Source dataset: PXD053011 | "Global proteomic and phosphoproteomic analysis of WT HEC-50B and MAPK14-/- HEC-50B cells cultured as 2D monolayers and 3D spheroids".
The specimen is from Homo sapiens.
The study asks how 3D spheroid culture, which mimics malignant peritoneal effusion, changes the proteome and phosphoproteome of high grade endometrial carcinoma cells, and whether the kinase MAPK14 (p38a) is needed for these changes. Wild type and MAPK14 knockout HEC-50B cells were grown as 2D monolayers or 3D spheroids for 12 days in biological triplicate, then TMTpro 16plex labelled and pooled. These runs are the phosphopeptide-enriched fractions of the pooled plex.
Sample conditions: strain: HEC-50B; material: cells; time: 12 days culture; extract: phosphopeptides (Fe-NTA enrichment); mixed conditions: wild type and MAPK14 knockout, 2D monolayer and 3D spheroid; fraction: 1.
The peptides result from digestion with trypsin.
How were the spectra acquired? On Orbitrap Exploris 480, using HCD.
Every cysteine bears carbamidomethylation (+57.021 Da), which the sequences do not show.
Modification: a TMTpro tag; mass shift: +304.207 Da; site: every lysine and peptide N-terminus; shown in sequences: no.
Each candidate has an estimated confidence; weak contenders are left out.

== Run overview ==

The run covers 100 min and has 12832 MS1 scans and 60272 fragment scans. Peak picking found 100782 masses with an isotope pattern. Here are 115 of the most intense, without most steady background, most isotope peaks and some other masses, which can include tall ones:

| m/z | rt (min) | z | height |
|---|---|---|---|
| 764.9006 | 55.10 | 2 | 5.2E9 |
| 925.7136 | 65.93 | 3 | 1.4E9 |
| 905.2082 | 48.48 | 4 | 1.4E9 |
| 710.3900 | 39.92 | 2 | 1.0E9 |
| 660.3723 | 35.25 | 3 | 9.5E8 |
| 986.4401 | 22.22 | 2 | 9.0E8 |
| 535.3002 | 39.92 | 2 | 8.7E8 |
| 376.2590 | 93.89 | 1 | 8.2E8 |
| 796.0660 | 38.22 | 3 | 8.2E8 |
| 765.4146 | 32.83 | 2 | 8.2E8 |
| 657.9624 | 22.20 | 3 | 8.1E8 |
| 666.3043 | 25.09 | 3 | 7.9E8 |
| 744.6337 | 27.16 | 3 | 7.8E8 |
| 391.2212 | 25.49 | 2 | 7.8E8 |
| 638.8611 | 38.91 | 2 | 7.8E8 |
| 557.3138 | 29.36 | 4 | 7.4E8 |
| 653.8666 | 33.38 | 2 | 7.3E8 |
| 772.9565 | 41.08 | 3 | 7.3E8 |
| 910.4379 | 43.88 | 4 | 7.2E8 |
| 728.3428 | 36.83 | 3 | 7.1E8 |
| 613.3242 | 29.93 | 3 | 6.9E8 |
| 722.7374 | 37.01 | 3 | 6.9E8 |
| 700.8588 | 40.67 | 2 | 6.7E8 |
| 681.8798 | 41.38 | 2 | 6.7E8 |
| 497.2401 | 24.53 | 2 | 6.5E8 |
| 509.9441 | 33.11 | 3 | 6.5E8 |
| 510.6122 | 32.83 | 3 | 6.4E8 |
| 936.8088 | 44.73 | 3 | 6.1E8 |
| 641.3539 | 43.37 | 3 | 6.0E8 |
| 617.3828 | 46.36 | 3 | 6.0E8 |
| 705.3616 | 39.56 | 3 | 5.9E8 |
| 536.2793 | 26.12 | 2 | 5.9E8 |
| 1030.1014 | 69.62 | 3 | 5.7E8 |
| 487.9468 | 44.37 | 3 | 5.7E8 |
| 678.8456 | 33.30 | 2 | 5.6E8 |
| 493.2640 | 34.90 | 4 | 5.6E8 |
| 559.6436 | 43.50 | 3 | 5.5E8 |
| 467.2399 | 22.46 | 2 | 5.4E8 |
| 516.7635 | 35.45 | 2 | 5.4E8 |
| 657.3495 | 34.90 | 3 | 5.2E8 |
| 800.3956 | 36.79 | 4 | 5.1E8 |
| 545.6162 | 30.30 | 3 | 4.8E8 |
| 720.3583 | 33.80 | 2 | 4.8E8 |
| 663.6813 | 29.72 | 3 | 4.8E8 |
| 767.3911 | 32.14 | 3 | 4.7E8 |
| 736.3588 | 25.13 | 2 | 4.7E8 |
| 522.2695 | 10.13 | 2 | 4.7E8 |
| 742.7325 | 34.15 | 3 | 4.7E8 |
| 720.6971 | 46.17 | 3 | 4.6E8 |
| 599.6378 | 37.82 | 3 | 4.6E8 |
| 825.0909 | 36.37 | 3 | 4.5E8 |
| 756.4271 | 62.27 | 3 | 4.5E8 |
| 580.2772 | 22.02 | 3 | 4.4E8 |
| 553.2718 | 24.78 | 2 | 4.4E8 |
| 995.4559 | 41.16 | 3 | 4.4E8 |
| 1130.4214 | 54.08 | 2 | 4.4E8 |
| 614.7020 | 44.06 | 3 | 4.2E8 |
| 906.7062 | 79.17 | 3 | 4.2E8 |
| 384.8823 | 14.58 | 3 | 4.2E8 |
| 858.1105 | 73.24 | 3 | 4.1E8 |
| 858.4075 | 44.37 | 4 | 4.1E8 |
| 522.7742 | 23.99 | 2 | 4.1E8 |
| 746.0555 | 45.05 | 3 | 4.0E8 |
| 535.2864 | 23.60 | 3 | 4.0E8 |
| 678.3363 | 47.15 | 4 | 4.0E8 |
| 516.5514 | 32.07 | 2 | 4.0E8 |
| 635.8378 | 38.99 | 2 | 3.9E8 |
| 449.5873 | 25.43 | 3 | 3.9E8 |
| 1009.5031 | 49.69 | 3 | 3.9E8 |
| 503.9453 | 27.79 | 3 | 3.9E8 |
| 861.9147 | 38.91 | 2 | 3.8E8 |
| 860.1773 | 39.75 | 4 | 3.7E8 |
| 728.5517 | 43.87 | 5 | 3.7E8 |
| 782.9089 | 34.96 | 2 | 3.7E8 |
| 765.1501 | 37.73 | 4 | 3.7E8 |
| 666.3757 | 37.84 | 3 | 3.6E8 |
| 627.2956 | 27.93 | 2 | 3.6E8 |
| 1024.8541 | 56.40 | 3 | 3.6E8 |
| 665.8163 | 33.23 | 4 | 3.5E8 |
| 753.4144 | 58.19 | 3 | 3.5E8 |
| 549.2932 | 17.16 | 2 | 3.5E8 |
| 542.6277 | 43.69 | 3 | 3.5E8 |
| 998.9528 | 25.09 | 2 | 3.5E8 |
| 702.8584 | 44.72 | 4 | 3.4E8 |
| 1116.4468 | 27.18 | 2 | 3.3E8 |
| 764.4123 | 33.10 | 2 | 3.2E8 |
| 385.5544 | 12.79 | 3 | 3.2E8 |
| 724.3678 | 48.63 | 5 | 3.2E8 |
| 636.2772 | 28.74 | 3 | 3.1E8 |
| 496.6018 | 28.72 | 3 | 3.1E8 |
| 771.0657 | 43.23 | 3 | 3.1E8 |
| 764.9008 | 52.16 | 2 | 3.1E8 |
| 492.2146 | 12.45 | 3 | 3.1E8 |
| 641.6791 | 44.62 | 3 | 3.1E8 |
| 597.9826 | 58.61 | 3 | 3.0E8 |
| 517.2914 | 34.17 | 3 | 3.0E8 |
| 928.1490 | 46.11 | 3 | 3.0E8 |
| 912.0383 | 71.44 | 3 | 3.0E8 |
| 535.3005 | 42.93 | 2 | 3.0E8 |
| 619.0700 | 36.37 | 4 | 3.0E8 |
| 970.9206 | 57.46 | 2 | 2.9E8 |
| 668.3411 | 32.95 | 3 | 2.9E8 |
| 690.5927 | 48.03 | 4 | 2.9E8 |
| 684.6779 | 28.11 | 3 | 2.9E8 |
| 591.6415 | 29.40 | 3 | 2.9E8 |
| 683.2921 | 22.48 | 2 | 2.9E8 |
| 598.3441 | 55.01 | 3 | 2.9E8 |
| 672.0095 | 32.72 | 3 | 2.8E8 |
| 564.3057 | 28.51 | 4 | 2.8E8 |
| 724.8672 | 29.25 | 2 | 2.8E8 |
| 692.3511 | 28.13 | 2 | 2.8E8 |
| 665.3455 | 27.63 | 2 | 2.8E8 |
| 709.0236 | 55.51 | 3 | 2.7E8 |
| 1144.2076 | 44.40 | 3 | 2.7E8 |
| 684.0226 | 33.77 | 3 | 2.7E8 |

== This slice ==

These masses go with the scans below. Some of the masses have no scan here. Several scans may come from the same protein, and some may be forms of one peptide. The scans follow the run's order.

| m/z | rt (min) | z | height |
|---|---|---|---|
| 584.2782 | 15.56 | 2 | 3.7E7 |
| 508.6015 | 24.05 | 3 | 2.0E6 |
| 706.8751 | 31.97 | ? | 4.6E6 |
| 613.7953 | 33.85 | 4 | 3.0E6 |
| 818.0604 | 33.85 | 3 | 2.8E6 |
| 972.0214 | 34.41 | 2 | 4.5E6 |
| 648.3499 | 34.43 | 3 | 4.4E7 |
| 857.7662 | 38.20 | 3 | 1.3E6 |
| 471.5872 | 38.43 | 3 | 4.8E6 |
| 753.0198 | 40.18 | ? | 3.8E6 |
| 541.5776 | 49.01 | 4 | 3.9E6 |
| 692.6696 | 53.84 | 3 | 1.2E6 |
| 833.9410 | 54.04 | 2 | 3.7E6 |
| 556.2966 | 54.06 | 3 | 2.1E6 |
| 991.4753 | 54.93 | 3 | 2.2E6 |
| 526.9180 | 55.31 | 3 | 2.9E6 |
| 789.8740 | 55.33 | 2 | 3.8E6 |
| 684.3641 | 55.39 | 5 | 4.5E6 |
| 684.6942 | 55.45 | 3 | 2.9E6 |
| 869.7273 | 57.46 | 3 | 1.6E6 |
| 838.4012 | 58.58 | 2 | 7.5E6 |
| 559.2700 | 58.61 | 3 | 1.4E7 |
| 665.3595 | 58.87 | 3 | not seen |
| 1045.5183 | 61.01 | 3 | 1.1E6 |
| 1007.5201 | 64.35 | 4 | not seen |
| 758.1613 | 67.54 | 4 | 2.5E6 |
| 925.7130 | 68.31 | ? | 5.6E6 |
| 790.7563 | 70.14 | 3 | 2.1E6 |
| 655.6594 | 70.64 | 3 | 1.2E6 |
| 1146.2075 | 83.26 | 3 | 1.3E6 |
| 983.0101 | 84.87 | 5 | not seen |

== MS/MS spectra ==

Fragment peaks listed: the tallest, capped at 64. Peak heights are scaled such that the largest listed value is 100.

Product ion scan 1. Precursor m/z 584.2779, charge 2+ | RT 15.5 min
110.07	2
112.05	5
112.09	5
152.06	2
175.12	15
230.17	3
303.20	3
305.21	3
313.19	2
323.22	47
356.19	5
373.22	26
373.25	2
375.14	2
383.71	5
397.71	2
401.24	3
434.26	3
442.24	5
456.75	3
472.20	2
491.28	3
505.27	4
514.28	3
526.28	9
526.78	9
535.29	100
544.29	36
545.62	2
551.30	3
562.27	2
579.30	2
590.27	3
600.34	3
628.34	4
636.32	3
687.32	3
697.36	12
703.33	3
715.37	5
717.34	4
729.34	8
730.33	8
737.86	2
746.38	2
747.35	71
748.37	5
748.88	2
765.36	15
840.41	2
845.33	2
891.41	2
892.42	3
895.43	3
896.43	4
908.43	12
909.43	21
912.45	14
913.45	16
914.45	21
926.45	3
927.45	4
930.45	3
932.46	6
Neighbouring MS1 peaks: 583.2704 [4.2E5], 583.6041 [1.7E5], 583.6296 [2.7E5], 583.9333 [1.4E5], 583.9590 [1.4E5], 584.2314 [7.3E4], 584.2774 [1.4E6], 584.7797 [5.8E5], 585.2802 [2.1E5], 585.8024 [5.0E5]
Proposed sequence: unassigned

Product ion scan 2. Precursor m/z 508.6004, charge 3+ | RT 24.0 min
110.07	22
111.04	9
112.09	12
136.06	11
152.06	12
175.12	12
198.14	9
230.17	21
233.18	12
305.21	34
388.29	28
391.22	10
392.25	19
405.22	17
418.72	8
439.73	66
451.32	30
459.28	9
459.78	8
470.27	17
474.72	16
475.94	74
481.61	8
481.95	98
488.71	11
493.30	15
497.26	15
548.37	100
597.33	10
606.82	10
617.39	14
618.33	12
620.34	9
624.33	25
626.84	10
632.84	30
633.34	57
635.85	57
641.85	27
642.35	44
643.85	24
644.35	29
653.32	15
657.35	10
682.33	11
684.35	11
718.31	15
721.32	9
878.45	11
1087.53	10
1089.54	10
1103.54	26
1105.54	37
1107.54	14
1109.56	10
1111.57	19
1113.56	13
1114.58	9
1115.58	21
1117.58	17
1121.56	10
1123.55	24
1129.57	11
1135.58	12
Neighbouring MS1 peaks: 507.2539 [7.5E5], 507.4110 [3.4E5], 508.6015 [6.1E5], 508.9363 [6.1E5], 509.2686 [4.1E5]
Proposed sequence: STCRS[Phospho]PK (confidence 99%)
From: Histone-lysine N-methyltransferase ASH1L (ASH1L, Q9NR48)
Ions assigned: 451.32 = y1+ | 548.37 = y2+ | 392.25 = b1+ | 493.30 = b2+ | 653.32 = b3+ | 405.22 = b4++ | 488.71 = b5++ | 617.39 = y3-H3PO4+ | 878.45 = b5-H3PO4+ | 439.73 = b5-H3PO4++ | 475.94 = parent-H3PO4+++ | 112.09 = immonium R-NH3 | 305.21 = intact tag

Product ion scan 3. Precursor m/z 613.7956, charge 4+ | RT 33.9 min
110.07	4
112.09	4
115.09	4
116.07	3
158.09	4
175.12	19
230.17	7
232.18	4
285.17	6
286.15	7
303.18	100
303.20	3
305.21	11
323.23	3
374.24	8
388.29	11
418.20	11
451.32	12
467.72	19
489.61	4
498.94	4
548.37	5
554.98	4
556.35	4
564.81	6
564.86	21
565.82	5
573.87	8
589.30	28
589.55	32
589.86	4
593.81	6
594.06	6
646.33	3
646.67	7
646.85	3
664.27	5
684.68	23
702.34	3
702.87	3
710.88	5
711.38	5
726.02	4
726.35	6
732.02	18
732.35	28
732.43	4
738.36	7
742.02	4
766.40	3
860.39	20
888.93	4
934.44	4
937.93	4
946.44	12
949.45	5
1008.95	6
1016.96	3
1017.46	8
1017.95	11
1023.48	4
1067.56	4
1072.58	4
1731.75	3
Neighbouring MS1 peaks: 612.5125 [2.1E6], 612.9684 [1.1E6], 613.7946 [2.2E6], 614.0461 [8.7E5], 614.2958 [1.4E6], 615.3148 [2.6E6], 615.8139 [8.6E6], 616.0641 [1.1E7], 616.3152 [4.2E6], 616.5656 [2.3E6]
Proposed sequence: S[Phospho]CREDQKPVMDDQR (confidence 99%)
From: HLA class II histocompatibility antigen gamma chain (CD74, P04233)
Ions assigned: 175.12 = y1+ | 303.18 = y2+ | 418.20 = y3+ | 664.27 = y5+ | 860.39 = y7+ | 646.85 = y8++ | 710.88 = y9++ | 158.09 = y1-NH3+ | 285.17 = y2-H2O+ | 286.15 = y2-NH3+ | 934.44 = b5-H3PO4+ | 467.72 = b5-H3PO4++ | 589.30 = parent-H3PO4++++ | 112.09 = immonium R-NH3 | 305.21 = intact tag | 589.55 = parent-H3PO4++++ isotope | 711.38 = y9++ isotope

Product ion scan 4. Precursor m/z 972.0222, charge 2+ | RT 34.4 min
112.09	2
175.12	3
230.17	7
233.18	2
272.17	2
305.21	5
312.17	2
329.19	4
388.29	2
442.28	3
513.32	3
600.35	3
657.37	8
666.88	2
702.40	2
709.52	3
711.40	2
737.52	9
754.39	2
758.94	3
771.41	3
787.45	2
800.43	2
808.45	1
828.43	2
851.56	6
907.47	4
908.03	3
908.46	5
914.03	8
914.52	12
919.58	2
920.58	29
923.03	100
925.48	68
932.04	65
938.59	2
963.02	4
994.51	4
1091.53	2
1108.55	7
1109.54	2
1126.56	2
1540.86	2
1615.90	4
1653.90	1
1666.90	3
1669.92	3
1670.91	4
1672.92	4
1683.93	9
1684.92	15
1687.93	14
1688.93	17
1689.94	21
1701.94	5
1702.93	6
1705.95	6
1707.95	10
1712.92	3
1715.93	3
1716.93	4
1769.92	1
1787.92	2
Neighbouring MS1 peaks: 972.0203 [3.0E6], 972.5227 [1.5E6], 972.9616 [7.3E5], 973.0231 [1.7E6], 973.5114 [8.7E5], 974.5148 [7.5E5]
Proposed sequence: KNS[Phospho]PGNGSALGPR (confidence 99%)
From: TRAF2 and NCK-interacting protein kinase (TNIK, Q9UKE5)
Ions assigned: 175.12 = y1+ | 272.17 = y2+ | 329.19 = y3+ | 442.28 = y4+ | 513.32 = y5+ | 600.35 = y6+ | 657.37 = y7+ | 771.41 = y8+ | 828.43 = y9+ | 925.48 = y10+ | 737.52 = b1+ | 851.56 = b2+ | 312.17 = y3-NH3+ | 754.39 = y8-NH3+ | 907.47 = y10-H2O+ | 908.46 = y10-NH3+ | 994.51 = y11-H3PO4+ | 1108.55 = y12-H3PO4+ | 920.58 = b3-H3PO4+ | 666.88 = b8-H3PO4++ | 702.40 = b9-H3PO4++ | 758.94 = b10-H3PO4++ | 787.45 = b11-H3PO4++ | 709.52 = a1+ | 923.03 = parent-H3PO4++ | 963.02 = parent-H2O++ | 112.09 = immonium R-NH3 | 305.21 = intact tag

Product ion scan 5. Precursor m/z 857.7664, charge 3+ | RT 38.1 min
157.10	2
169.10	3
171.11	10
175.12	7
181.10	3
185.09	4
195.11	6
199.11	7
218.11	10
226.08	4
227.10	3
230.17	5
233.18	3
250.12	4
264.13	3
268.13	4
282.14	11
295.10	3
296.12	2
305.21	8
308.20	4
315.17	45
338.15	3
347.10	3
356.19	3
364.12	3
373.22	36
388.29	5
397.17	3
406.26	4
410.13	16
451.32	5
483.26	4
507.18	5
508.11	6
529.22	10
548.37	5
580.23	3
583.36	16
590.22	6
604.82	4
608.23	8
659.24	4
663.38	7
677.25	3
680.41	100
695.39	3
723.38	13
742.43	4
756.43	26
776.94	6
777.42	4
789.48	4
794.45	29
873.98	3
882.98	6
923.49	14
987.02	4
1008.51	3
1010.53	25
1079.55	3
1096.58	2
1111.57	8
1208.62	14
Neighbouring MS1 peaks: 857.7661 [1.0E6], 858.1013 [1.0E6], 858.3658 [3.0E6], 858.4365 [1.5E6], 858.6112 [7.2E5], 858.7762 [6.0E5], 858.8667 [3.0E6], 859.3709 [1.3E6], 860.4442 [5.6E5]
Proposed sequence: VEMPRQN[Deamidated]SDPTSENPPLPTR isolated at M+1 (confidence 60%); or VEMPRQ[Deamidated]NSDPTSENPPLPTR isolated at M+1 (confidence 20%); or VEMPRQNSDPTSENPPLPTR isolated at M+2 (confidence 5%)
From: TRAF2 and NCK-interacting protein kinase (TNIK, Q9UKE5)
Ions assigned (first sequence): 175.12 = y1+ | 373.22 = y3+ | 583.36 = y5+ | 680.41 = y6+ | 794.45 = y7+ | 923.49 = y8+ | 1010.53 = y9+ | 1111.57 = y10+ | 1208.62 = y11+ | 604.82 = y11++ | 356.19 = y3-NH3+ | 663.38 = y6-NH3+ | 777.42 = y7-NH3+ | 171.11 = int. PT-CO | 181.10 = int. PT-H2O | 195.11 = int. PP | 199.11 = int. PT | 308.20 = int. PPL | 529.22 = int. PTSEN | 305.21 = intact tag

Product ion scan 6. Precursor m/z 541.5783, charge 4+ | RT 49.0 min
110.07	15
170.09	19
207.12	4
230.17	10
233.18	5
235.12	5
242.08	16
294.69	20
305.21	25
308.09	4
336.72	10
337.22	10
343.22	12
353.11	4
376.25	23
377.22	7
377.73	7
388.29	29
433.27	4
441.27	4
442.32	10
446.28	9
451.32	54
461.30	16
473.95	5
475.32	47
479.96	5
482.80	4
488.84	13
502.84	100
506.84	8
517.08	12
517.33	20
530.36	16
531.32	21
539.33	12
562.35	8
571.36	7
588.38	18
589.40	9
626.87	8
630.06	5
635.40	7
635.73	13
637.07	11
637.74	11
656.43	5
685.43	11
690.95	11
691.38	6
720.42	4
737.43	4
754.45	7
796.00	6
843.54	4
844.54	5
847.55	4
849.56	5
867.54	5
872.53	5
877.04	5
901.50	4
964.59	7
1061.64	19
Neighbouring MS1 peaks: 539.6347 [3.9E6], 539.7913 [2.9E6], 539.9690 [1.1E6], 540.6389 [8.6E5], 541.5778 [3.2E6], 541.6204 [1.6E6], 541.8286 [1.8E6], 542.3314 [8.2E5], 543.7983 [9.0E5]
Proposed sequence: AVPKPPLS[Phospho]PHK (confidence 99%)
From: BEN domain-containing protein 5 (BEND5, Q7L4P6)
Ions assigned: 451.32 = y1+ | 588.38 = y2+ | 294.69 = y2++ | 685.43 = y3+ | 343.22 = y3++ | 376.25 = b1+ | 475.32 = b2+ | 502.84 = b4++ | 656.43 = b7++ | 754.45 = y4-H3PO4+ | 377.73 = y4-H3PO4++ | 867.54 = y5-H3PO4+ | 964.59 = y6-H3PO4+ | 482.80 = y6-H3PO4++ | 1061.64 = y7-H3PO4+ | 531.32 = y7-H3PO4++ | 796.00 = y9-H3PO4++ | 690.95 = b8-H3PO4++ | 517.08 = parent-H3PO4++++ | 207.12 = int. PH-CO | 235.12 = int. PH | 530.36 = int. PK | 110.07 = immonium H | 305.21 = intact tag | 517.33 = parent-H3PO4++++ isotope

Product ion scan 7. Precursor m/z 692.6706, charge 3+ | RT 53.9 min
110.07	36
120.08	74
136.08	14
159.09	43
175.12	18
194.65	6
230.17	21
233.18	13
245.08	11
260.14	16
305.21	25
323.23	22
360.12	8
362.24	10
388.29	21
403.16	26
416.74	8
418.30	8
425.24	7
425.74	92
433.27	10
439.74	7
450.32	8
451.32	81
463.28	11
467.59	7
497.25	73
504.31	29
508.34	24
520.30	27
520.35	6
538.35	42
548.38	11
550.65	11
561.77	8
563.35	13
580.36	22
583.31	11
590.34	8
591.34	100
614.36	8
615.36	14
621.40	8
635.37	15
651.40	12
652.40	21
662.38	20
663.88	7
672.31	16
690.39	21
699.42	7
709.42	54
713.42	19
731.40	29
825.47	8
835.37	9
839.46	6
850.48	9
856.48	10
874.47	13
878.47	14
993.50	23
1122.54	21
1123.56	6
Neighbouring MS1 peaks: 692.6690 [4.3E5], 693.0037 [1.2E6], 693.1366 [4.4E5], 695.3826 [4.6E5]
Proposed sequence: GTGAAS[Phospho]FDEFGNSK (confidence 99%)
From: Transcription initiation factor IIB (GTF2B, Q00403)
Ions assigned: 451.32 = y1+ | 538.35 = y2+ | 652.40 = y3+ | 709.42 = y4+ | 856.48 = y5+ | 362.24 = b1+ | 463.28 = b2+ | 520.30 = b3+ | 591.34 = b4+ | 662.38 = b5+ | 635.37 = y3-NH3+ | 839.46 = y5-NH3+ | 731.40 = b6-H3PO4+ | 878.47 = b7-H3PO4+ | 993.50 = b8-H3PO4+ | 1122.54 = b9-H3PO4+ | 563.35 = a4+ | 245.08 = int. DE | 120.08 = immonium F | 305.21 = intact tag

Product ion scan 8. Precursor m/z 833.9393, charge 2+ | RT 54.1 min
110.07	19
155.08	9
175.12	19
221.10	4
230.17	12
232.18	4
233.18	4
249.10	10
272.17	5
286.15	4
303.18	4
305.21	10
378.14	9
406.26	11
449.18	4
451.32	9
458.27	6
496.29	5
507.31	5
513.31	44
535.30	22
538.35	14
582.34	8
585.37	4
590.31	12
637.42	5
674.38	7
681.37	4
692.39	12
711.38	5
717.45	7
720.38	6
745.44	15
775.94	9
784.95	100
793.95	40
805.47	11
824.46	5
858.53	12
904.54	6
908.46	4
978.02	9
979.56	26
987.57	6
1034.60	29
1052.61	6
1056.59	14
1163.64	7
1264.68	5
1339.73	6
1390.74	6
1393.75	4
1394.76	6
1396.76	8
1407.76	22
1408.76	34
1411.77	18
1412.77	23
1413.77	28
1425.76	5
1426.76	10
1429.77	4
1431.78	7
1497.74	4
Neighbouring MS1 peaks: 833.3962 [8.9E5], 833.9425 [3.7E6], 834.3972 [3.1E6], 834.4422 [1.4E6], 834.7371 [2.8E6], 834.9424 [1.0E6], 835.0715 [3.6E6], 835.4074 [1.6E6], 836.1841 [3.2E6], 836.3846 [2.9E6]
Proposed sequence: TEPILES[Phospho]PLQR (confidence 99%)
From: TRAF2 and NCK-interacting protein kinase (TNIK, Q9UKE5)
Ions assigned: 175.12 = y1+ | 303.18 = y2+ | 513.31 = y4+ | 406.26 = b1+ | 535.30 = b2+ | 745.44 = b4+ | 858.53 = b5+ | 987.57 = b6+ | 286.15 = y2-NH3+ | 496.29 = y4-NH3+ | 582.34 = y5-H3PO4+ | 711.38 = y6-H3PO4+ | 824.46 = y7-H3PO4+ | 1034.60 = y9-H3PO4+ | 1163.64 = y10-H3PO4+ | 1056.59 = b7-H3PO4+ | 507.31 = a2+ | 717.45 = a4+ | 784.95 = parent-H3PO4++ | 378.14 = int. S[Phospho]PL | 305.21 = intact tag

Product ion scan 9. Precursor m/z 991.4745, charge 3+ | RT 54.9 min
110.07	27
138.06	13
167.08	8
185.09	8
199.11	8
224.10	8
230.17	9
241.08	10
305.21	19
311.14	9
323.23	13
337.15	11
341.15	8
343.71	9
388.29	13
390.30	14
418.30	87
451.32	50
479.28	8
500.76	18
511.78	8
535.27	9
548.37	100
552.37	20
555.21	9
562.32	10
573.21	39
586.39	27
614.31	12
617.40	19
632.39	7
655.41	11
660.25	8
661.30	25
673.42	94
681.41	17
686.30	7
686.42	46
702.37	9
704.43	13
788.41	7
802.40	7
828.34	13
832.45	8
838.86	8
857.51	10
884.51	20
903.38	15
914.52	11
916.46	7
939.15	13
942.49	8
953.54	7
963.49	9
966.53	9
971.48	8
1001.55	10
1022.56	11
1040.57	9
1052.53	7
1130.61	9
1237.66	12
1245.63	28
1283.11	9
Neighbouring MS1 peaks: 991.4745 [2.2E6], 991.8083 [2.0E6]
Proposed sequence: LPASPSGSEDLSSVSSS[Phospho]PTSS[Phospho]PK (confidence 60%); or LPASPSGSEDLSSVSS[Phospho]SPTSS[Phospho]PK (confidence 10%); or LPASPSGSEDLSSVS[Phospho]SSPTSS[Phospho]PK (confidence 10%)
From: KAT8 regulatory NSL complex subunit 3 (KANSL3, Q9P2N6), if the peptide is right
Ions assigned (first sequence): 451.32 = y1+ | 548.37 = y2+ | 802.40 = y4+ | 500.76 = y6++ | 418.30 = b1+ | 586.39 = b3+ | 673.42 = b4+ | 857.51 = b6+ | 914.52 = b7+ | 1130.61 = b9+ | 1245.63 = b10+ | 617.40 = y3-H3PO4+ | 704.43 = y4-H3PO4+ | 535.27 = y7-H3PO4++ | 655.41 = b4-H2O+ | 390.30 = a1+ | 167.08 = int. SP-H2O | 185.09 = int. SP | 199.11 = int. PT | 573.21 = int. PSGSED | 305.21 = intact tag

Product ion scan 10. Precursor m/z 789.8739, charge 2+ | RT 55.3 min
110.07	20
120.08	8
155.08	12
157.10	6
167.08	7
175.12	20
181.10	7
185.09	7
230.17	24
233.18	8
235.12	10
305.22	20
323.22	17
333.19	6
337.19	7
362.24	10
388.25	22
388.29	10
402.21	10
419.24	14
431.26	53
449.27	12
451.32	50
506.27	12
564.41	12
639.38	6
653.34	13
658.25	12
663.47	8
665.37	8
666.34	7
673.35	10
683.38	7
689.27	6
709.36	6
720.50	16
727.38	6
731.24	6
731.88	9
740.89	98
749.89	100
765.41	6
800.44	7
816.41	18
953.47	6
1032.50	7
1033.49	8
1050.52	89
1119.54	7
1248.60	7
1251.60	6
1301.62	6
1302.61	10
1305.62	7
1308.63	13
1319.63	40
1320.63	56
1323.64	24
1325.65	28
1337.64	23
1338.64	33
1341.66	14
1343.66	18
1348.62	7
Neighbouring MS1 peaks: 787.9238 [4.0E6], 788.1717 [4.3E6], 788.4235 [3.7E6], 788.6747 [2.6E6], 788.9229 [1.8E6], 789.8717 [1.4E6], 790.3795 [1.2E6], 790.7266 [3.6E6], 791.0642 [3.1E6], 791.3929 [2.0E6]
Proposed sequence: GS[Phospho]PHYFSPFR (confidence 99%)
From: Serine/arginine-rich splicing factor 9 (SRSF9, Q13242)
Ions assigned: 175.12 = y1+ | 419.24 = y3+ | 506.27 = y4+ | 653.34 = y5+ | 816.41 = y6+ | 953.47 = y7+ | 1050.52 = y8+ | 362.24 = b1+ | 402.21 = y3-NH3+ | 1032.50 = y8-H2O+ | 1033.49 = y8-NH3+ | 1119.54 = y9-H3PO4+ | 431.26 = b2-H3PO4+ | 665.37 = b4-H3PO4+ | 740.89 = parent-H3PO4++ | 110.07 = immonium H | 120.08 = immonium F | 305.22 = intact tag

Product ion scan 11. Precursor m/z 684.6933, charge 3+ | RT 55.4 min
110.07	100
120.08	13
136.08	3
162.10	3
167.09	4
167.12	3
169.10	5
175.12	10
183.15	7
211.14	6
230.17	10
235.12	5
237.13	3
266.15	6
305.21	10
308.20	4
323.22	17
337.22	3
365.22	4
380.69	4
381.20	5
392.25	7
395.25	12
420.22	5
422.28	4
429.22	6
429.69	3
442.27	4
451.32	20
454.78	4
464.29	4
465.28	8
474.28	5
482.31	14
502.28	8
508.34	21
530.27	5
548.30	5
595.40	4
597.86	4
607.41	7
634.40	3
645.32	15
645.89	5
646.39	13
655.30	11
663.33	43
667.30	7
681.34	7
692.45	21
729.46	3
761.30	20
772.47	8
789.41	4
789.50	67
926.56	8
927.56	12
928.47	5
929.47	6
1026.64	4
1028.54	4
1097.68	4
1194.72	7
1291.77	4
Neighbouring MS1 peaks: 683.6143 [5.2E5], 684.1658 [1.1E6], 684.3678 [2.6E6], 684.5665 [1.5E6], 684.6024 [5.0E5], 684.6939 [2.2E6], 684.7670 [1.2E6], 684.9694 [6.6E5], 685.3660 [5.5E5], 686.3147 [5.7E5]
Proposed sequence: SSS[Phospho]DPPAVHPPLPPLR isolated at M+1 (confidence 60%); or SS[Phospho]SDPPAVHPPLPPLR isolated at M+1 (confidence 35%)
From: Arf-GAP with SH3 domain, ANK repeat and PH domain-containing protein 2 (ASAP2, O43150)
Ions assigned (first sequence): 175.12 = y1+ | 482.31 = y4+ | 595.40 = y5+ | 692.45 = y6+ | 789.50 = y7+ | 395.25 = y7++ | 926.56 = y8+ | 645.89 = y12++ | 392.25 = b1+ | 761.30 = b4+ | 465.28 = y4-NH3+ | 772.47 = y7-NH3+ | 548.30 = b3-H3PO4+ | 663.33 = b4-H3PO4+ | 928.47 = b7-H3PO4+ | 169.10 = int. PA | 183.15 = int. PL-CO | 211.14 = int. PL | 235.12 = int. HP | 237.13 = int. VH | 266.15 = int. PPA | 308.20 = int. PPL | 365.22 = int. PPAV | 502.28 = int. PPAVH | 110.07 = immonium H | 305.21 = intact tag | 646.39 = y12++ isotope | 927.56 = y8+ isotope | 929.47 = b7-H3PO4+ isotope

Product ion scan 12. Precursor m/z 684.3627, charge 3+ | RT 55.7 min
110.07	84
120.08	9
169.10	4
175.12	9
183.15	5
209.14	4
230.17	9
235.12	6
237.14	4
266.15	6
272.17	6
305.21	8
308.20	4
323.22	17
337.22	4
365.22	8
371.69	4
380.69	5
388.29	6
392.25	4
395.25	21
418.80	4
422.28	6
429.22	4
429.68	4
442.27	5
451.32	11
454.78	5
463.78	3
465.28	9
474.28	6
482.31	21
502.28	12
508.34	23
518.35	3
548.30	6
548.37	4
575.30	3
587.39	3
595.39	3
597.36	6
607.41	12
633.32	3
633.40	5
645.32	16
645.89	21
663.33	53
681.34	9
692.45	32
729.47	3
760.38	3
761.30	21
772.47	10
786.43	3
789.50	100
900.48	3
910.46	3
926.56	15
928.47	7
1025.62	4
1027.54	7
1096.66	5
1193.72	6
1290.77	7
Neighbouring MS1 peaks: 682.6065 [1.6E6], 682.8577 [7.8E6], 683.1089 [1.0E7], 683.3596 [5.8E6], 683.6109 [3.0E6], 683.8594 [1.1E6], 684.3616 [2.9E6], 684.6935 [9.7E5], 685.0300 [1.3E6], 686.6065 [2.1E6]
Proposed sequence: SSS[Phospho]DPPAVHPPLPPLR (confidence 55%); or SS[Phospho]SDPPAVHPPLPPLR (confidence 45%)
From: Arf-GAP with SH3 domain, ANK repeat and PH domain-containing protein 2 (ASAP2, O43150)
Ions assigned (first sequence): 175.12 = y1+ | 482.31 = y4+ | 595.39 = y5+ | 692.45 = y6+ | 789.50 = y7+ | 395.25 = y7++ | 926.56 = y8+ | 463.78 = y8++ | 1025.62 = y9+ | 1096.66 = y10+ | 1193.72 = y11+ | 597.36 = y11++ | 1290.77 = y12+ | 645.89 = y12++ | 392.25 = b1+ | 761.30 = b4+ | 465.28 = y4-NH3+ | 772.47 = y7-NH3+ | 548.30 = b3-H3PO4+ | 663.33 = b4-H3PO4+ | 760.38 = b5-H3PO4+ | 928.47 = b7-H3PO4+ | 1027.54 = b8-H3PO4+ | 169.10 = int. PA | 209.14 = int. VH-CO | 235.12 = int. HP | 237.14 = int. VH | 266.15 = int. PPA | 308.20 = int. PPL | 365.22 = int. PPAV | 502.28 = int. PPAVH | 110.07 = immonium H | 305.21 = intact tag

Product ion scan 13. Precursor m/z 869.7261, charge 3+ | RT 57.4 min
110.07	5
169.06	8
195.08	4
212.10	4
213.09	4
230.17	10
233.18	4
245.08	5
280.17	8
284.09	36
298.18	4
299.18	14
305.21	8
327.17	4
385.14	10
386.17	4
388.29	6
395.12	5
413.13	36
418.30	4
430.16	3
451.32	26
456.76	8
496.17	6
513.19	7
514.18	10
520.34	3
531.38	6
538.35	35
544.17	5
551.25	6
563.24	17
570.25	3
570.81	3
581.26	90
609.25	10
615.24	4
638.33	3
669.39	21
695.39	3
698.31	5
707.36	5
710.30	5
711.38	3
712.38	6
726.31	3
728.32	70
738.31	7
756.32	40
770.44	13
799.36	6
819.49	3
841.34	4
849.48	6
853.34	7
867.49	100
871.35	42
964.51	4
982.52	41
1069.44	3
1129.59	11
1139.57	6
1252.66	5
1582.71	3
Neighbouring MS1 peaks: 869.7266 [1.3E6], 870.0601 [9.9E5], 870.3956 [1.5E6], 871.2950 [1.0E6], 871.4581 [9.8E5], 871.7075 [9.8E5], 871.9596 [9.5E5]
Proposed sequence: LLHEDLDES[Phospho]DDDMDEK (confidence 90%)
From: Arf-GAP with SH3 domain, ANK repeat and PH domain-containing protein 2 (ASAP2, O43150)
Ions assigned: 451.32 = y1+ | 695.39 = y3+ | 418.30 = b1+ | 531.38 = b2+ | 456.76 = b5++ | 570.81 = b7++ | 110.07 = immonium H | 305.21 = intact tag

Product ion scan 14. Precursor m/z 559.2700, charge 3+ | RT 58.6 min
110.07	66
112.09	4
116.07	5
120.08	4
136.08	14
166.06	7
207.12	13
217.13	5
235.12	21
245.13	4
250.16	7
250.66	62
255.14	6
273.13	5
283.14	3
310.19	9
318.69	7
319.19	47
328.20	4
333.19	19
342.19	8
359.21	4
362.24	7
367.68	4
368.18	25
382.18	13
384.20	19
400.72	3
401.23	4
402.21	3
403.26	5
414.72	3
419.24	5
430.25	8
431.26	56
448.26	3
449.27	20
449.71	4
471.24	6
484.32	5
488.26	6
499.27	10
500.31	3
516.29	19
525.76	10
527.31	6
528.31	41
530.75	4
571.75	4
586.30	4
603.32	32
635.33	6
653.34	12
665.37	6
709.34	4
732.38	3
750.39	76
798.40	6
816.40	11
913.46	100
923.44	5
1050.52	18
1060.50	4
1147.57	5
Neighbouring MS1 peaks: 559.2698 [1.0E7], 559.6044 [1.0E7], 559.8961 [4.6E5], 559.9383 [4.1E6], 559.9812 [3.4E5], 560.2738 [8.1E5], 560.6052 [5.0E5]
Against scan 10, this peptide measures about 97.05 Da heavier. The peaks in common include scan 10's b1+. Moved by the same mass: scan 10's y3+ to 516.29 (y4+ here), y4+ to 603.32 (y5+ here), y5+ to 750.39 (y6+ here), y6+ to 913.46 (y7+ here), y7+ to 1050.52 (y8+ here).
Proposed sequence: GS[Phospho]PHYFSPFRP (confidence 99%)
From: Serine/arginine-rich splicing factor 9 (SRSF9, Q13242)
Ions assigned: 116.07 = y1+ | 419.24 = y3+ | 516.29 = y4+ | 603.32 = y5+ | 750.39 = y6+ | 913.46 = y7+ | 1050.52 = y8+ | 525.76 = y8++ | 1147.57 = y9+ | 362.24 = b1+ | 382.18 = b4++ | 255.14 = y2-NH3+ | 401.23 = y3-H2O+ | 402.21 = y3-NH3+ | 499.27 = y4-NH3+ | 586.30 = y5-NH3+ | 732.38 = y6-H2O+ | 431.26 = b2-H3PO4+ | 528.31 = b3-H3PO4+ | 665.37 = b4-H3PO4+ | 333.19 = b4-H3PO4++ | 414.72 = b5-H3PO4++ | 571.75 = b7-H2O++ | 207.12 = int. PH-CO | 217.13 = int. PF-CO | 235.12 = int. PH | 245.13 = int. PF | 488.26 = int. SPFR | 110.07 = immonium H | 112.09 = immonium R-NH3 | 120.08 = immonium F | 136.08 = immonium Y

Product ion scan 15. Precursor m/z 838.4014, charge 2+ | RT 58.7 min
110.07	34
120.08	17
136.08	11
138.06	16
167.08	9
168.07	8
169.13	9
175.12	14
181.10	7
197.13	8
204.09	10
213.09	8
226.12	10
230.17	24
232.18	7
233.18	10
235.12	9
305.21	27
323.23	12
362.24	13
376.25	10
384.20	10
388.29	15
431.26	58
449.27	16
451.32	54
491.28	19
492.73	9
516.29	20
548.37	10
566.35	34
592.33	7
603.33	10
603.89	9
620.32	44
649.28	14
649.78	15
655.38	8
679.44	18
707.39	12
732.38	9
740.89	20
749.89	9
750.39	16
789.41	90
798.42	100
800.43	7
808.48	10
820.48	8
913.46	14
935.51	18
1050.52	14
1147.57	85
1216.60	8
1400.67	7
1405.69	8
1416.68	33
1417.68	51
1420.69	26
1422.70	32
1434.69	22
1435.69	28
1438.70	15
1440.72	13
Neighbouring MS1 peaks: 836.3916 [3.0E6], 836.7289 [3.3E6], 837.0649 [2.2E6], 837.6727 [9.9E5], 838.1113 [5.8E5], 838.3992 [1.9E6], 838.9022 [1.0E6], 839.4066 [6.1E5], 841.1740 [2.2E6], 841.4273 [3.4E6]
The same neutral mass as scan 14, in a different charge state and at about the same time. The peaks in common include scan 14's b1+, y4+, y5+, y6+, y7+, y8+ and y9+.
Proposed sequence: GS[Phospho]PHYFSPFRP (confidence 99%)
From: Serine/arginine-rich splicing factor 9 (SRSF9, Q13242)
Ions assigned: 516.29 = y4+ | 603.33 = y5+ | 750.39 = y6+ | 913.46 = y7+ | 1050.52 = y8+ | 1147.57 = y9+ | 362.24 = b1+ | 732.38 = y6-H2O+ | 1216.60 = y10-H3PO4+ | 649.28 = y10-NH3++ | 431.26 = b2-H3PO4+ | 789.41 = parent-H3PO4++ | 110.07 = immonium H | 120.08 = immonium F | 136.08 = immonium Y | 305.21 = intact tag | 649.78 = y10-NH3++ isotope

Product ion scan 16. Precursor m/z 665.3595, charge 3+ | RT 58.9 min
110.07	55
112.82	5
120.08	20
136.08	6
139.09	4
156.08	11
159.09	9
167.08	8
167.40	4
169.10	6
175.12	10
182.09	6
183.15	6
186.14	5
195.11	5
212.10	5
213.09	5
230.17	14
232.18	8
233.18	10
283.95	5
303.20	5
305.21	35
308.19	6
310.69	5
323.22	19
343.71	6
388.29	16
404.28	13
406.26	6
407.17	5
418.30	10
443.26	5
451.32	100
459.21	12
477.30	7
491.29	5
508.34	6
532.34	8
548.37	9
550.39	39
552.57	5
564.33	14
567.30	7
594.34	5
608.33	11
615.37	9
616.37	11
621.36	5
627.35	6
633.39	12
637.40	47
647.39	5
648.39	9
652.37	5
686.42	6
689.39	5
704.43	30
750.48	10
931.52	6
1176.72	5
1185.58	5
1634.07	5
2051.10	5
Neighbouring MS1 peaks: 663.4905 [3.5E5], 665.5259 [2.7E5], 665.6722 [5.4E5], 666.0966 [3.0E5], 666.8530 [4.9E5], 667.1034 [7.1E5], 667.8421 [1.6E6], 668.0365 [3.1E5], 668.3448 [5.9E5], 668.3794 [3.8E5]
Proposed sequence: VQTASS[Phospho]ANTLWK (confidence 50%); or VQTAS[Phospho]SANTLWK (confidence 40%); or VQTASSANT[Phospho]LWK (confidence 5%)
From: Arf-GAP with SH3 domain, ANK repeat and PH domain-containing protein 2 (ASAP2, O43150)
Ions assigned (first sequence): 451.32 = y1+ | 637.40 = y2+ | 750.48 = y3+ | 404.28 = b1+ | 532.34 = b2+ | 633.39 = b3+ | 704.43 = b4+ | 310.69 = y2-NH3++ | 615.37 = b3-H2O+ | 616.37 = b3-NH3+ | 686.42 = b4-H2O+ | 931.52 = b7-H3PO4+ | 159.09 = immonium W | 305.21 = intact tag

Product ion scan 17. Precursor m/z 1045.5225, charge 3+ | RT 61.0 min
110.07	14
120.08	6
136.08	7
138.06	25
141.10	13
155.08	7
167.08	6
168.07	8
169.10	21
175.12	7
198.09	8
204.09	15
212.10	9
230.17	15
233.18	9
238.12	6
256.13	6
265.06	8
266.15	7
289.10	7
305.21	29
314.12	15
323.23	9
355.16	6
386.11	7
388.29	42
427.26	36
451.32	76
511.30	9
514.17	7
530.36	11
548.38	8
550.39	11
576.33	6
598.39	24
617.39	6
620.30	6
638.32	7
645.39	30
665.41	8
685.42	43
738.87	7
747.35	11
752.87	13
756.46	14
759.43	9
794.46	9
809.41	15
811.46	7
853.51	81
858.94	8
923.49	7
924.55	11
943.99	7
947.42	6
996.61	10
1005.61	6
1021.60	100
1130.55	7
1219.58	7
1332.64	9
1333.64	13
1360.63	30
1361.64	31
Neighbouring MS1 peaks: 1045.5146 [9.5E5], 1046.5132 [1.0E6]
Proposed sequence: unassigned

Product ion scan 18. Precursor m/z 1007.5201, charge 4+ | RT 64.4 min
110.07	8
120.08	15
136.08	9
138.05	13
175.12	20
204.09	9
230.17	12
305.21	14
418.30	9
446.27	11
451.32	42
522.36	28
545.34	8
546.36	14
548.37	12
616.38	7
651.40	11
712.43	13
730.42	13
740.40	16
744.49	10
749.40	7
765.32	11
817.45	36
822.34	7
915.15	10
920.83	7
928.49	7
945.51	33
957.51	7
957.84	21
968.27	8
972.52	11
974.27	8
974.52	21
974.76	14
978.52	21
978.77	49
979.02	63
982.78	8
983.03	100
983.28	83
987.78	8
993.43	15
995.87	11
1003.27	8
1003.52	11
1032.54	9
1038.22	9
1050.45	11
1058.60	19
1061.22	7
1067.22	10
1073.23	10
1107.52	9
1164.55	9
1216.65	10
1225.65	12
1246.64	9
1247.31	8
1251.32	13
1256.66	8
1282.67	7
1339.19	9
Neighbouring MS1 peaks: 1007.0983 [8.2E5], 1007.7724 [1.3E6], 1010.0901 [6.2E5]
Proposed sequence: LQPS[Phospho]PNRREDRPISFYQLGSNQLQSNAVSLAR isolated at M+1 (confidence 40%); or LQPS[Phospho]PNRREDRPISFYQLGSN[Deamidated]QLQSNAVSLAR (confidence 20%); or LQPS[Phospho]PNRREDRPISFYQLGSNQ[Deamidated]LQSNAVSLAR (confidence 15%); or LQPS[Phospho]PNRREDRPISFYQ[Deamidated]LGSNQLQSNAVSLAR (confidence 10%)
From: Arf-GAP with SH3 domain, ANK repeat and PH domain-containing protein 2 (ASAP2, O43150)
Ions assigned (first sequence): 175.12 = y1+ | 446.27 = y4+ | 545.34 = y5+ | 616.38 = y6+ | 730.42 = y7+ | 817.45 = y8+ | 945.51 = y9+ | 1058.60 = y10+ | 1282.67 = y23++ | 418.30 = b1+ | 546.36 = b2+ | 972.52 = b13++ | 928.49 = y9-NH3+ | 1216.65 = y22-NH3++ | 712.43 = b4-H3PO4+ | 740.40 = b10-H3PO4++ | 982.78 = parent-H3PO4++++ | 120.08 = immonium F | 136.08 = immonium Y | 305.21 = intact tag | 983.03 = parent-H3PO4++++ isotope | 983.28 = parent-H3PO4++++ 2nd isotope

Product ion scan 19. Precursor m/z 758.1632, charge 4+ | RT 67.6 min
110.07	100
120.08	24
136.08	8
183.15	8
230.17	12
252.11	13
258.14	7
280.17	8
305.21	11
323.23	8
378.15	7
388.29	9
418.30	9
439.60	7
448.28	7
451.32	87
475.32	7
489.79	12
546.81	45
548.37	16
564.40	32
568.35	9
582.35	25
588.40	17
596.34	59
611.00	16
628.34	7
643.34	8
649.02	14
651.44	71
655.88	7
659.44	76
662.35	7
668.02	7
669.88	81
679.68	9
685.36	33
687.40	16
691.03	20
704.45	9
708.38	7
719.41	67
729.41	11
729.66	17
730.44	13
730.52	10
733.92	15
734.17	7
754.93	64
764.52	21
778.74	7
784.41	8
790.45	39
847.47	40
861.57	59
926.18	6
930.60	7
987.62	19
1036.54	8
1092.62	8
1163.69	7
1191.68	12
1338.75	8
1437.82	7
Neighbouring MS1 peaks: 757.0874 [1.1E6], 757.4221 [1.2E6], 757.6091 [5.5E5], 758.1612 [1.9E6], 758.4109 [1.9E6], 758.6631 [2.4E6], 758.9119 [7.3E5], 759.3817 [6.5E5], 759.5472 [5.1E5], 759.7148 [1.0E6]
Proposed sequence: RFIQENVFVAANHNGS[Phospho]PLSIK (confidence 99%)
From: Uridine 5'-monophosphate synthase (UMPS, P11172)
Ions assigned: 451.32 = y1+ | 564.40 = y2+ | 651.44 = y3+ | 764.52 = y4+ | 861.57 = y5+ | 489.79 = b5++ | 1092.62 = b6+ | 546.81 = b6++ | 1191.68 = b7+ | 596.34 = b7++ | 1338.75 = b8+ | 669.88 = b8++ | 1437.82 = b9+ | 719.41 = b9++ | 754.93 = b10++ | 790.45 = b11++ | 847.47 = b12++ | 611.00 = b13+++ | 649.02 = b14+++ | 668.02 = b15+++ | 987.62 = y7-H3PO4+ | 704.45 = b3-NH3+ | 252.11 = int. NH | 110.07 = immonium H | 120.08 = immonium F | 305.21 = intact tag

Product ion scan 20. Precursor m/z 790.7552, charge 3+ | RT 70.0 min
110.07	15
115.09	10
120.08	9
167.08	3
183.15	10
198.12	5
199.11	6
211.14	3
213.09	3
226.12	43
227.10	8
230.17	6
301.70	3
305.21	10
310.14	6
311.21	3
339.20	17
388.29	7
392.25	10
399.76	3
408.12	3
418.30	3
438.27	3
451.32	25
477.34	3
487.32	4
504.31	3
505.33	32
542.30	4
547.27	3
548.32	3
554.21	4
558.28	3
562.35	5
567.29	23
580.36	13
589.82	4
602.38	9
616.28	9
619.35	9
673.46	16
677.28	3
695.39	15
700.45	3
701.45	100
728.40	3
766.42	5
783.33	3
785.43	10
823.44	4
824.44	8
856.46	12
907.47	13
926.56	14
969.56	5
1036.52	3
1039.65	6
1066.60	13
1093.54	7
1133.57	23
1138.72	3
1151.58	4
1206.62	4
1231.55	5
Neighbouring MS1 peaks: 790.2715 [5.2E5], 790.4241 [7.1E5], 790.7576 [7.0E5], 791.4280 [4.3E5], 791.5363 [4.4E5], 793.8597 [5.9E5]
Proposed sequence: SLPVPQLVPET[Phospho]EDEK isolated at M+1 (confidence 99%)
From: Cytosolic acyl coenzyme A thioester hydrolase (ACOT7, O00154)
Ions assigned: 451.32 = y1+ | 580.36 = y2+ | 695.39 = y3+ | 824.44 = y4+ | 1231.55 = y7+ | 616.28 = y7++ | 392.25 = b1+ | 505.33 = b2+ | 602.38 = b3+ | 701.45 = b4+ | 926.56 = b6+ | 1039.65 = b7+ | 1138.72 = b8+ | 562.35 = y2-H2O+ | 907.47 = y5-H3PO4+ | 1036.52 = y6-H3PO4+ | 1133.57 = y7-H3PO4+ | 567.29 = y7-H3PO4++ | 487.32 = b2-H2O+ | 477.34 = a2+ | 673.46 = a4+ | 183.15 = int. LP-CO | 198.12 = int. PQ-CO | 199.11 = int. PE-CO | 211.14 = int. LP | 226.12 = int. PQ | 227.10 = int. PE | 339.20 = int. PQL | 408.12 = int. PET[Phospho] | 438.27 = int. VPQL | 305.21 = intact tag

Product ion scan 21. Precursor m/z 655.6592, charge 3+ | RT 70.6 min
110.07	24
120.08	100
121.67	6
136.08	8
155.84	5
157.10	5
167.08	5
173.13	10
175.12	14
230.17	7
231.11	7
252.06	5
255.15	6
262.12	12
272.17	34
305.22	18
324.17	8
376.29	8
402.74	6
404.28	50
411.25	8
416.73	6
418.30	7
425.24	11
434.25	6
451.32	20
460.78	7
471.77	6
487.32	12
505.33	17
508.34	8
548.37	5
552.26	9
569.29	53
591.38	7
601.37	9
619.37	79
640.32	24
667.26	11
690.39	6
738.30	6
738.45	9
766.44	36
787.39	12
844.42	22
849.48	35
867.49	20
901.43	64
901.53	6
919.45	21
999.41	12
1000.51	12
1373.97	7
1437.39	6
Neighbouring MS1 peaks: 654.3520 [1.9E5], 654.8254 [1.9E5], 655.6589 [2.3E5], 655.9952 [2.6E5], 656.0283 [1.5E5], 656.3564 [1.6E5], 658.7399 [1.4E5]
Proposed sequence: VTNFTVGGFAPMS[Phospho]PR (confidence 99%)
From: Transcription elongation factor SPT5 (SUPT5H, O00267)
Ions assigned: 175.12 = y1+ | 272.17 = y2+ | 667.26 = y5+ | 738.30 = y6+ | 999.41 = y9+ | 404.28 = b1+ | 505.33 = b2+ | 619.37 = b3+ | 766.44 = b4+ | 867.49 = b5+ | 255.15 = y2-NH3+ | 569.29 = y5-H3PO4+ | 640.32 = y6-H3PO4+ | 787.39 = y7-H3PO4+ | 844.42 = y8-H3PO4+ | 901.43 = y9-H3PO4+ | 1000.51 = y10-H3PO4+ | 487.32 = b2-H2O+ | 601.37 = b3-H2O+ | 849.48 = b5-H2O+ | 376.29 = a1+ | 591.38 = a3+ | 738.45 = a4+ | 157.10 = int. VG | 262.12 = int. NF | 120.08 = immonium F | 305.22 = intact tag

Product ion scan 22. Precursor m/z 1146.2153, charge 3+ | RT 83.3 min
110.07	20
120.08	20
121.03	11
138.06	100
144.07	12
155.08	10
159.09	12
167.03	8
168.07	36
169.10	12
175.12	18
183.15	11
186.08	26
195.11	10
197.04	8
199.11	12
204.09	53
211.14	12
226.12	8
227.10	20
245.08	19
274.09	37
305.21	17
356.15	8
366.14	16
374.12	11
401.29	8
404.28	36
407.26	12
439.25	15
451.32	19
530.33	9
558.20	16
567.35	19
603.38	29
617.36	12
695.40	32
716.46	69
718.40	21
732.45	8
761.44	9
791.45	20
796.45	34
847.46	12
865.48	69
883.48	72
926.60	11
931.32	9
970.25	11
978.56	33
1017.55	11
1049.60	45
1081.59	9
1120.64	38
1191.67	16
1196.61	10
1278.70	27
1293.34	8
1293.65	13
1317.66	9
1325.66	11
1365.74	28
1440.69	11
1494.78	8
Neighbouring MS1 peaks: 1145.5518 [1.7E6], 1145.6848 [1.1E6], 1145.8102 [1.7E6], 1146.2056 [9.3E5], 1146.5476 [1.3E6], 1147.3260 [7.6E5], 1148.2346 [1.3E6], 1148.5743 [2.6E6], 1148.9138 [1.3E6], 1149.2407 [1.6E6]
Proposed sequence: VYQTSPTDEDEEDEESSAAALFTSELLR (confidence 90%)
From: TRAF2 and NCK-interacting protein kinase (TNIK, Q9UKE5)
Ions assigned: 175.12 = y1+ | 401.29 = y3+ | 530.33 = y4+ | 617.36 = y5+ | 718.40 = y6+ | 865.48 = y7+ | 978.56 = y8+ | 1049.60 = y9+ | 1120.64 = y10+ | 1191.67 = y11+ | 1278.70 = y12+ | 1365.74 = y13+ | 1494.78 = y14+ | 404.28 = b1+ | 567.35 = b2+ | 695.40 = b3+ | 796.45 = b4+ | 883.48 = b5+ | 1081.59 = b7+ | 1196.61 = b8+ | 1325.66 = b9+ | 1440.69 = b10+ | 199.11 = int. PT | 245.08 = int. DE | 374.12 = int. EDE | 558.20 = int. PTDED | 120.08 = immonium F | 305.21 = intact tag

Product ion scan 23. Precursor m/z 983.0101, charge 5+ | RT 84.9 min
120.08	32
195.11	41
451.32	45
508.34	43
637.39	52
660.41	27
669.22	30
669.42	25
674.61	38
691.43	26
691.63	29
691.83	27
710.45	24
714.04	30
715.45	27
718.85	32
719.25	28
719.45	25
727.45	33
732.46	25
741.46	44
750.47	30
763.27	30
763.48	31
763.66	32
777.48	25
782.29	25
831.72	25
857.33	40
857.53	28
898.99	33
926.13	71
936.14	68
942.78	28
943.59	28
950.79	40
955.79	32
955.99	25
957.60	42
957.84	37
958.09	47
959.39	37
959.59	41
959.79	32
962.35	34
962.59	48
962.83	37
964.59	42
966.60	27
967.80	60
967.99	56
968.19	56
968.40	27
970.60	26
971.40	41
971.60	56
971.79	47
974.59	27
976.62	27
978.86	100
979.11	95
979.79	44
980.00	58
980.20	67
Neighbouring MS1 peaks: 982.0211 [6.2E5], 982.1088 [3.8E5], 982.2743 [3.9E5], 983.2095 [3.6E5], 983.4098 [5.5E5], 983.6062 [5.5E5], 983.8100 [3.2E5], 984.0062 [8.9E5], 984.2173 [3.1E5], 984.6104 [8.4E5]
Proposed sequence: unknown

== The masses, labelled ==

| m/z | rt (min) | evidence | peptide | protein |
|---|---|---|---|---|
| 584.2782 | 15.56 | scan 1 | unassigned | - |
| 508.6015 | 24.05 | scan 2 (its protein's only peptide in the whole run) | STCRS[Phospho]PK | ASH1L (rests on one peptide) |
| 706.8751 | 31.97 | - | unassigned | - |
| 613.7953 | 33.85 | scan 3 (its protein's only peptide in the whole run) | S[Phospho]CREDQKPVMDDQR | CD74 (rests on one peptide) |
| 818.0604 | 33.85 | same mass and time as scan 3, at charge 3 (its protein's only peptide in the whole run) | S[Phospho]CREDQKPVMDDQR | CD74 (rests on one peptide) |
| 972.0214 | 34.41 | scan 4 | KNS[Phospho]PGNGSALGPR | TNIK |
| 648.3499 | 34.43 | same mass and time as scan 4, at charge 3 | KNS[Phospho]PGNGSALGPR | TNIK |
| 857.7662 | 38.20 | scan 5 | VEMPRQN[Deamidated]SDPTSENPPLPTR isolated at M+1 (uncertain) | TNIK |
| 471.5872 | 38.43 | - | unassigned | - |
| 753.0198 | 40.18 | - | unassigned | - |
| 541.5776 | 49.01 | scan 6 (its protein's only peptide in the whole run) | AVPKPPLS[Phospho]PHK | BEND5 (rests on one peptide) |
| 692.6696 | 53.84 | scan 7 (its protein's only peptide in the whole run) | GTGAAS[Phospho]FDEFGNSK | GTF2B (rests on one peptide) |
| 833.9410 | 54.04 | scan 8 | TEPILES[Phospho]PLQR | TNIK |
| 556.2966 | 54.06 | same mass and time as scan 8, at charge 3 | TEPILES[Phospho]PLQR | TNIK |
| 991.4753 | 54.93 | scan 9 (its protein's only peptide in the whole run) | LPASPSGSEDLSSVSSS[Phospho]PTSS[Phospho]PK (uncertain) | KANSL3, if the peptide is right (rests on one peptide) |
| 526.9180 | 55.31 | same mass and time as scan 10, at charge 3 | GS[Phospho]PHYFSPFR | SRSF9 |
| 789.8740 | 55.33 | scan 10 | GS[Phospho]PHYFSPFR | SRSF9 |
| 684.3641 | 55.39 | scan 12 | SSS[Phospho]DPPAVHPPLPPLR (site uncertain) | ASAP2 |
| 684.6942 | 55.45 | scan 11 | SSS[Phospho]DPPAVHPPLPPLR isolated at M+1 (site uncertain) | ASAP2 |
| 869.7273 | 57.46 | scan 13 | LLHEDLDES[Phospho]DDDMDEK | ASAP2 |
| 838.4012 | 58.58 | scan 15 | GS[Phospho]PHYFSPFRP | SRSF9 |
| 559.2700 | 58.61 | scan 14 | GS[Phospho]PHYFSPFRP | SRSF9 |
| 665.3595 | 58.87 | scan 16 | VQTASS[Phospho]ANTLWK (site uncertain) | ASAP2 |
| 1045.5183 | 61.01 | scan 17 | unassigned | - |
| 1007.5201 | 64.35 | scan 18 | LQPS[Phospho]PNRREDRPISFYQLGSNQLQSNAVSLAR isolated at M+1 (uncertain) | ASAP2 |
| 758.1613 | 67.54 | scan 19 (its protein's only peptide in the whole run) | RFIQENVFVAANHNGS[Phospho]PLSIK | UMPS (rests on one peptide) |
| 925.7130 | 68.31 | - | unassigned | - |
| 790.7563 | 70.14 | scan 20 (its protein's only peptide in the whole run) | SLPVPQLVPET[Phospho]EDEK isolated at M+1 | ACOT7 (rests on one peptide) |
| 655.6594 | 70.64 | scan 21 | VTNFTVGGFAPMS[Phospho]PR | SUPT5H |
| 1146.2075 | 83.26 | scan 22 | VYQTSPTDEDEEDEESSAAALFTSELLR | TNIK |
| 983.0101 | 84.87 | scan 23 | unassigned | - |

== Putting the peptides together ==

- Scans 4, 5, 8 and 22: 4 peptides of TRAF2 and NCK-interacting protein kinase (TNIK, Q9UKE5). These scans cover residues 633-652, 686-698, 714-724 and 981-1008 of its 1360 residues.
- Scans 10, 14 and 15: 2 peptides of Serine/arginine-rich splicing factor 9 (SRSF9, Q13242). These scans cover residues 210-220 of its 221 residues.
- Scans 11, 12, 13, 16 and 18: 4 peptides of Arf-GAP with SH3 domain, ANK repeat and PH domain-containing protein 2 (ASAP2, O43150). These scans cover residues 693-740, 795-806 and 820-835 of its 1006 residues.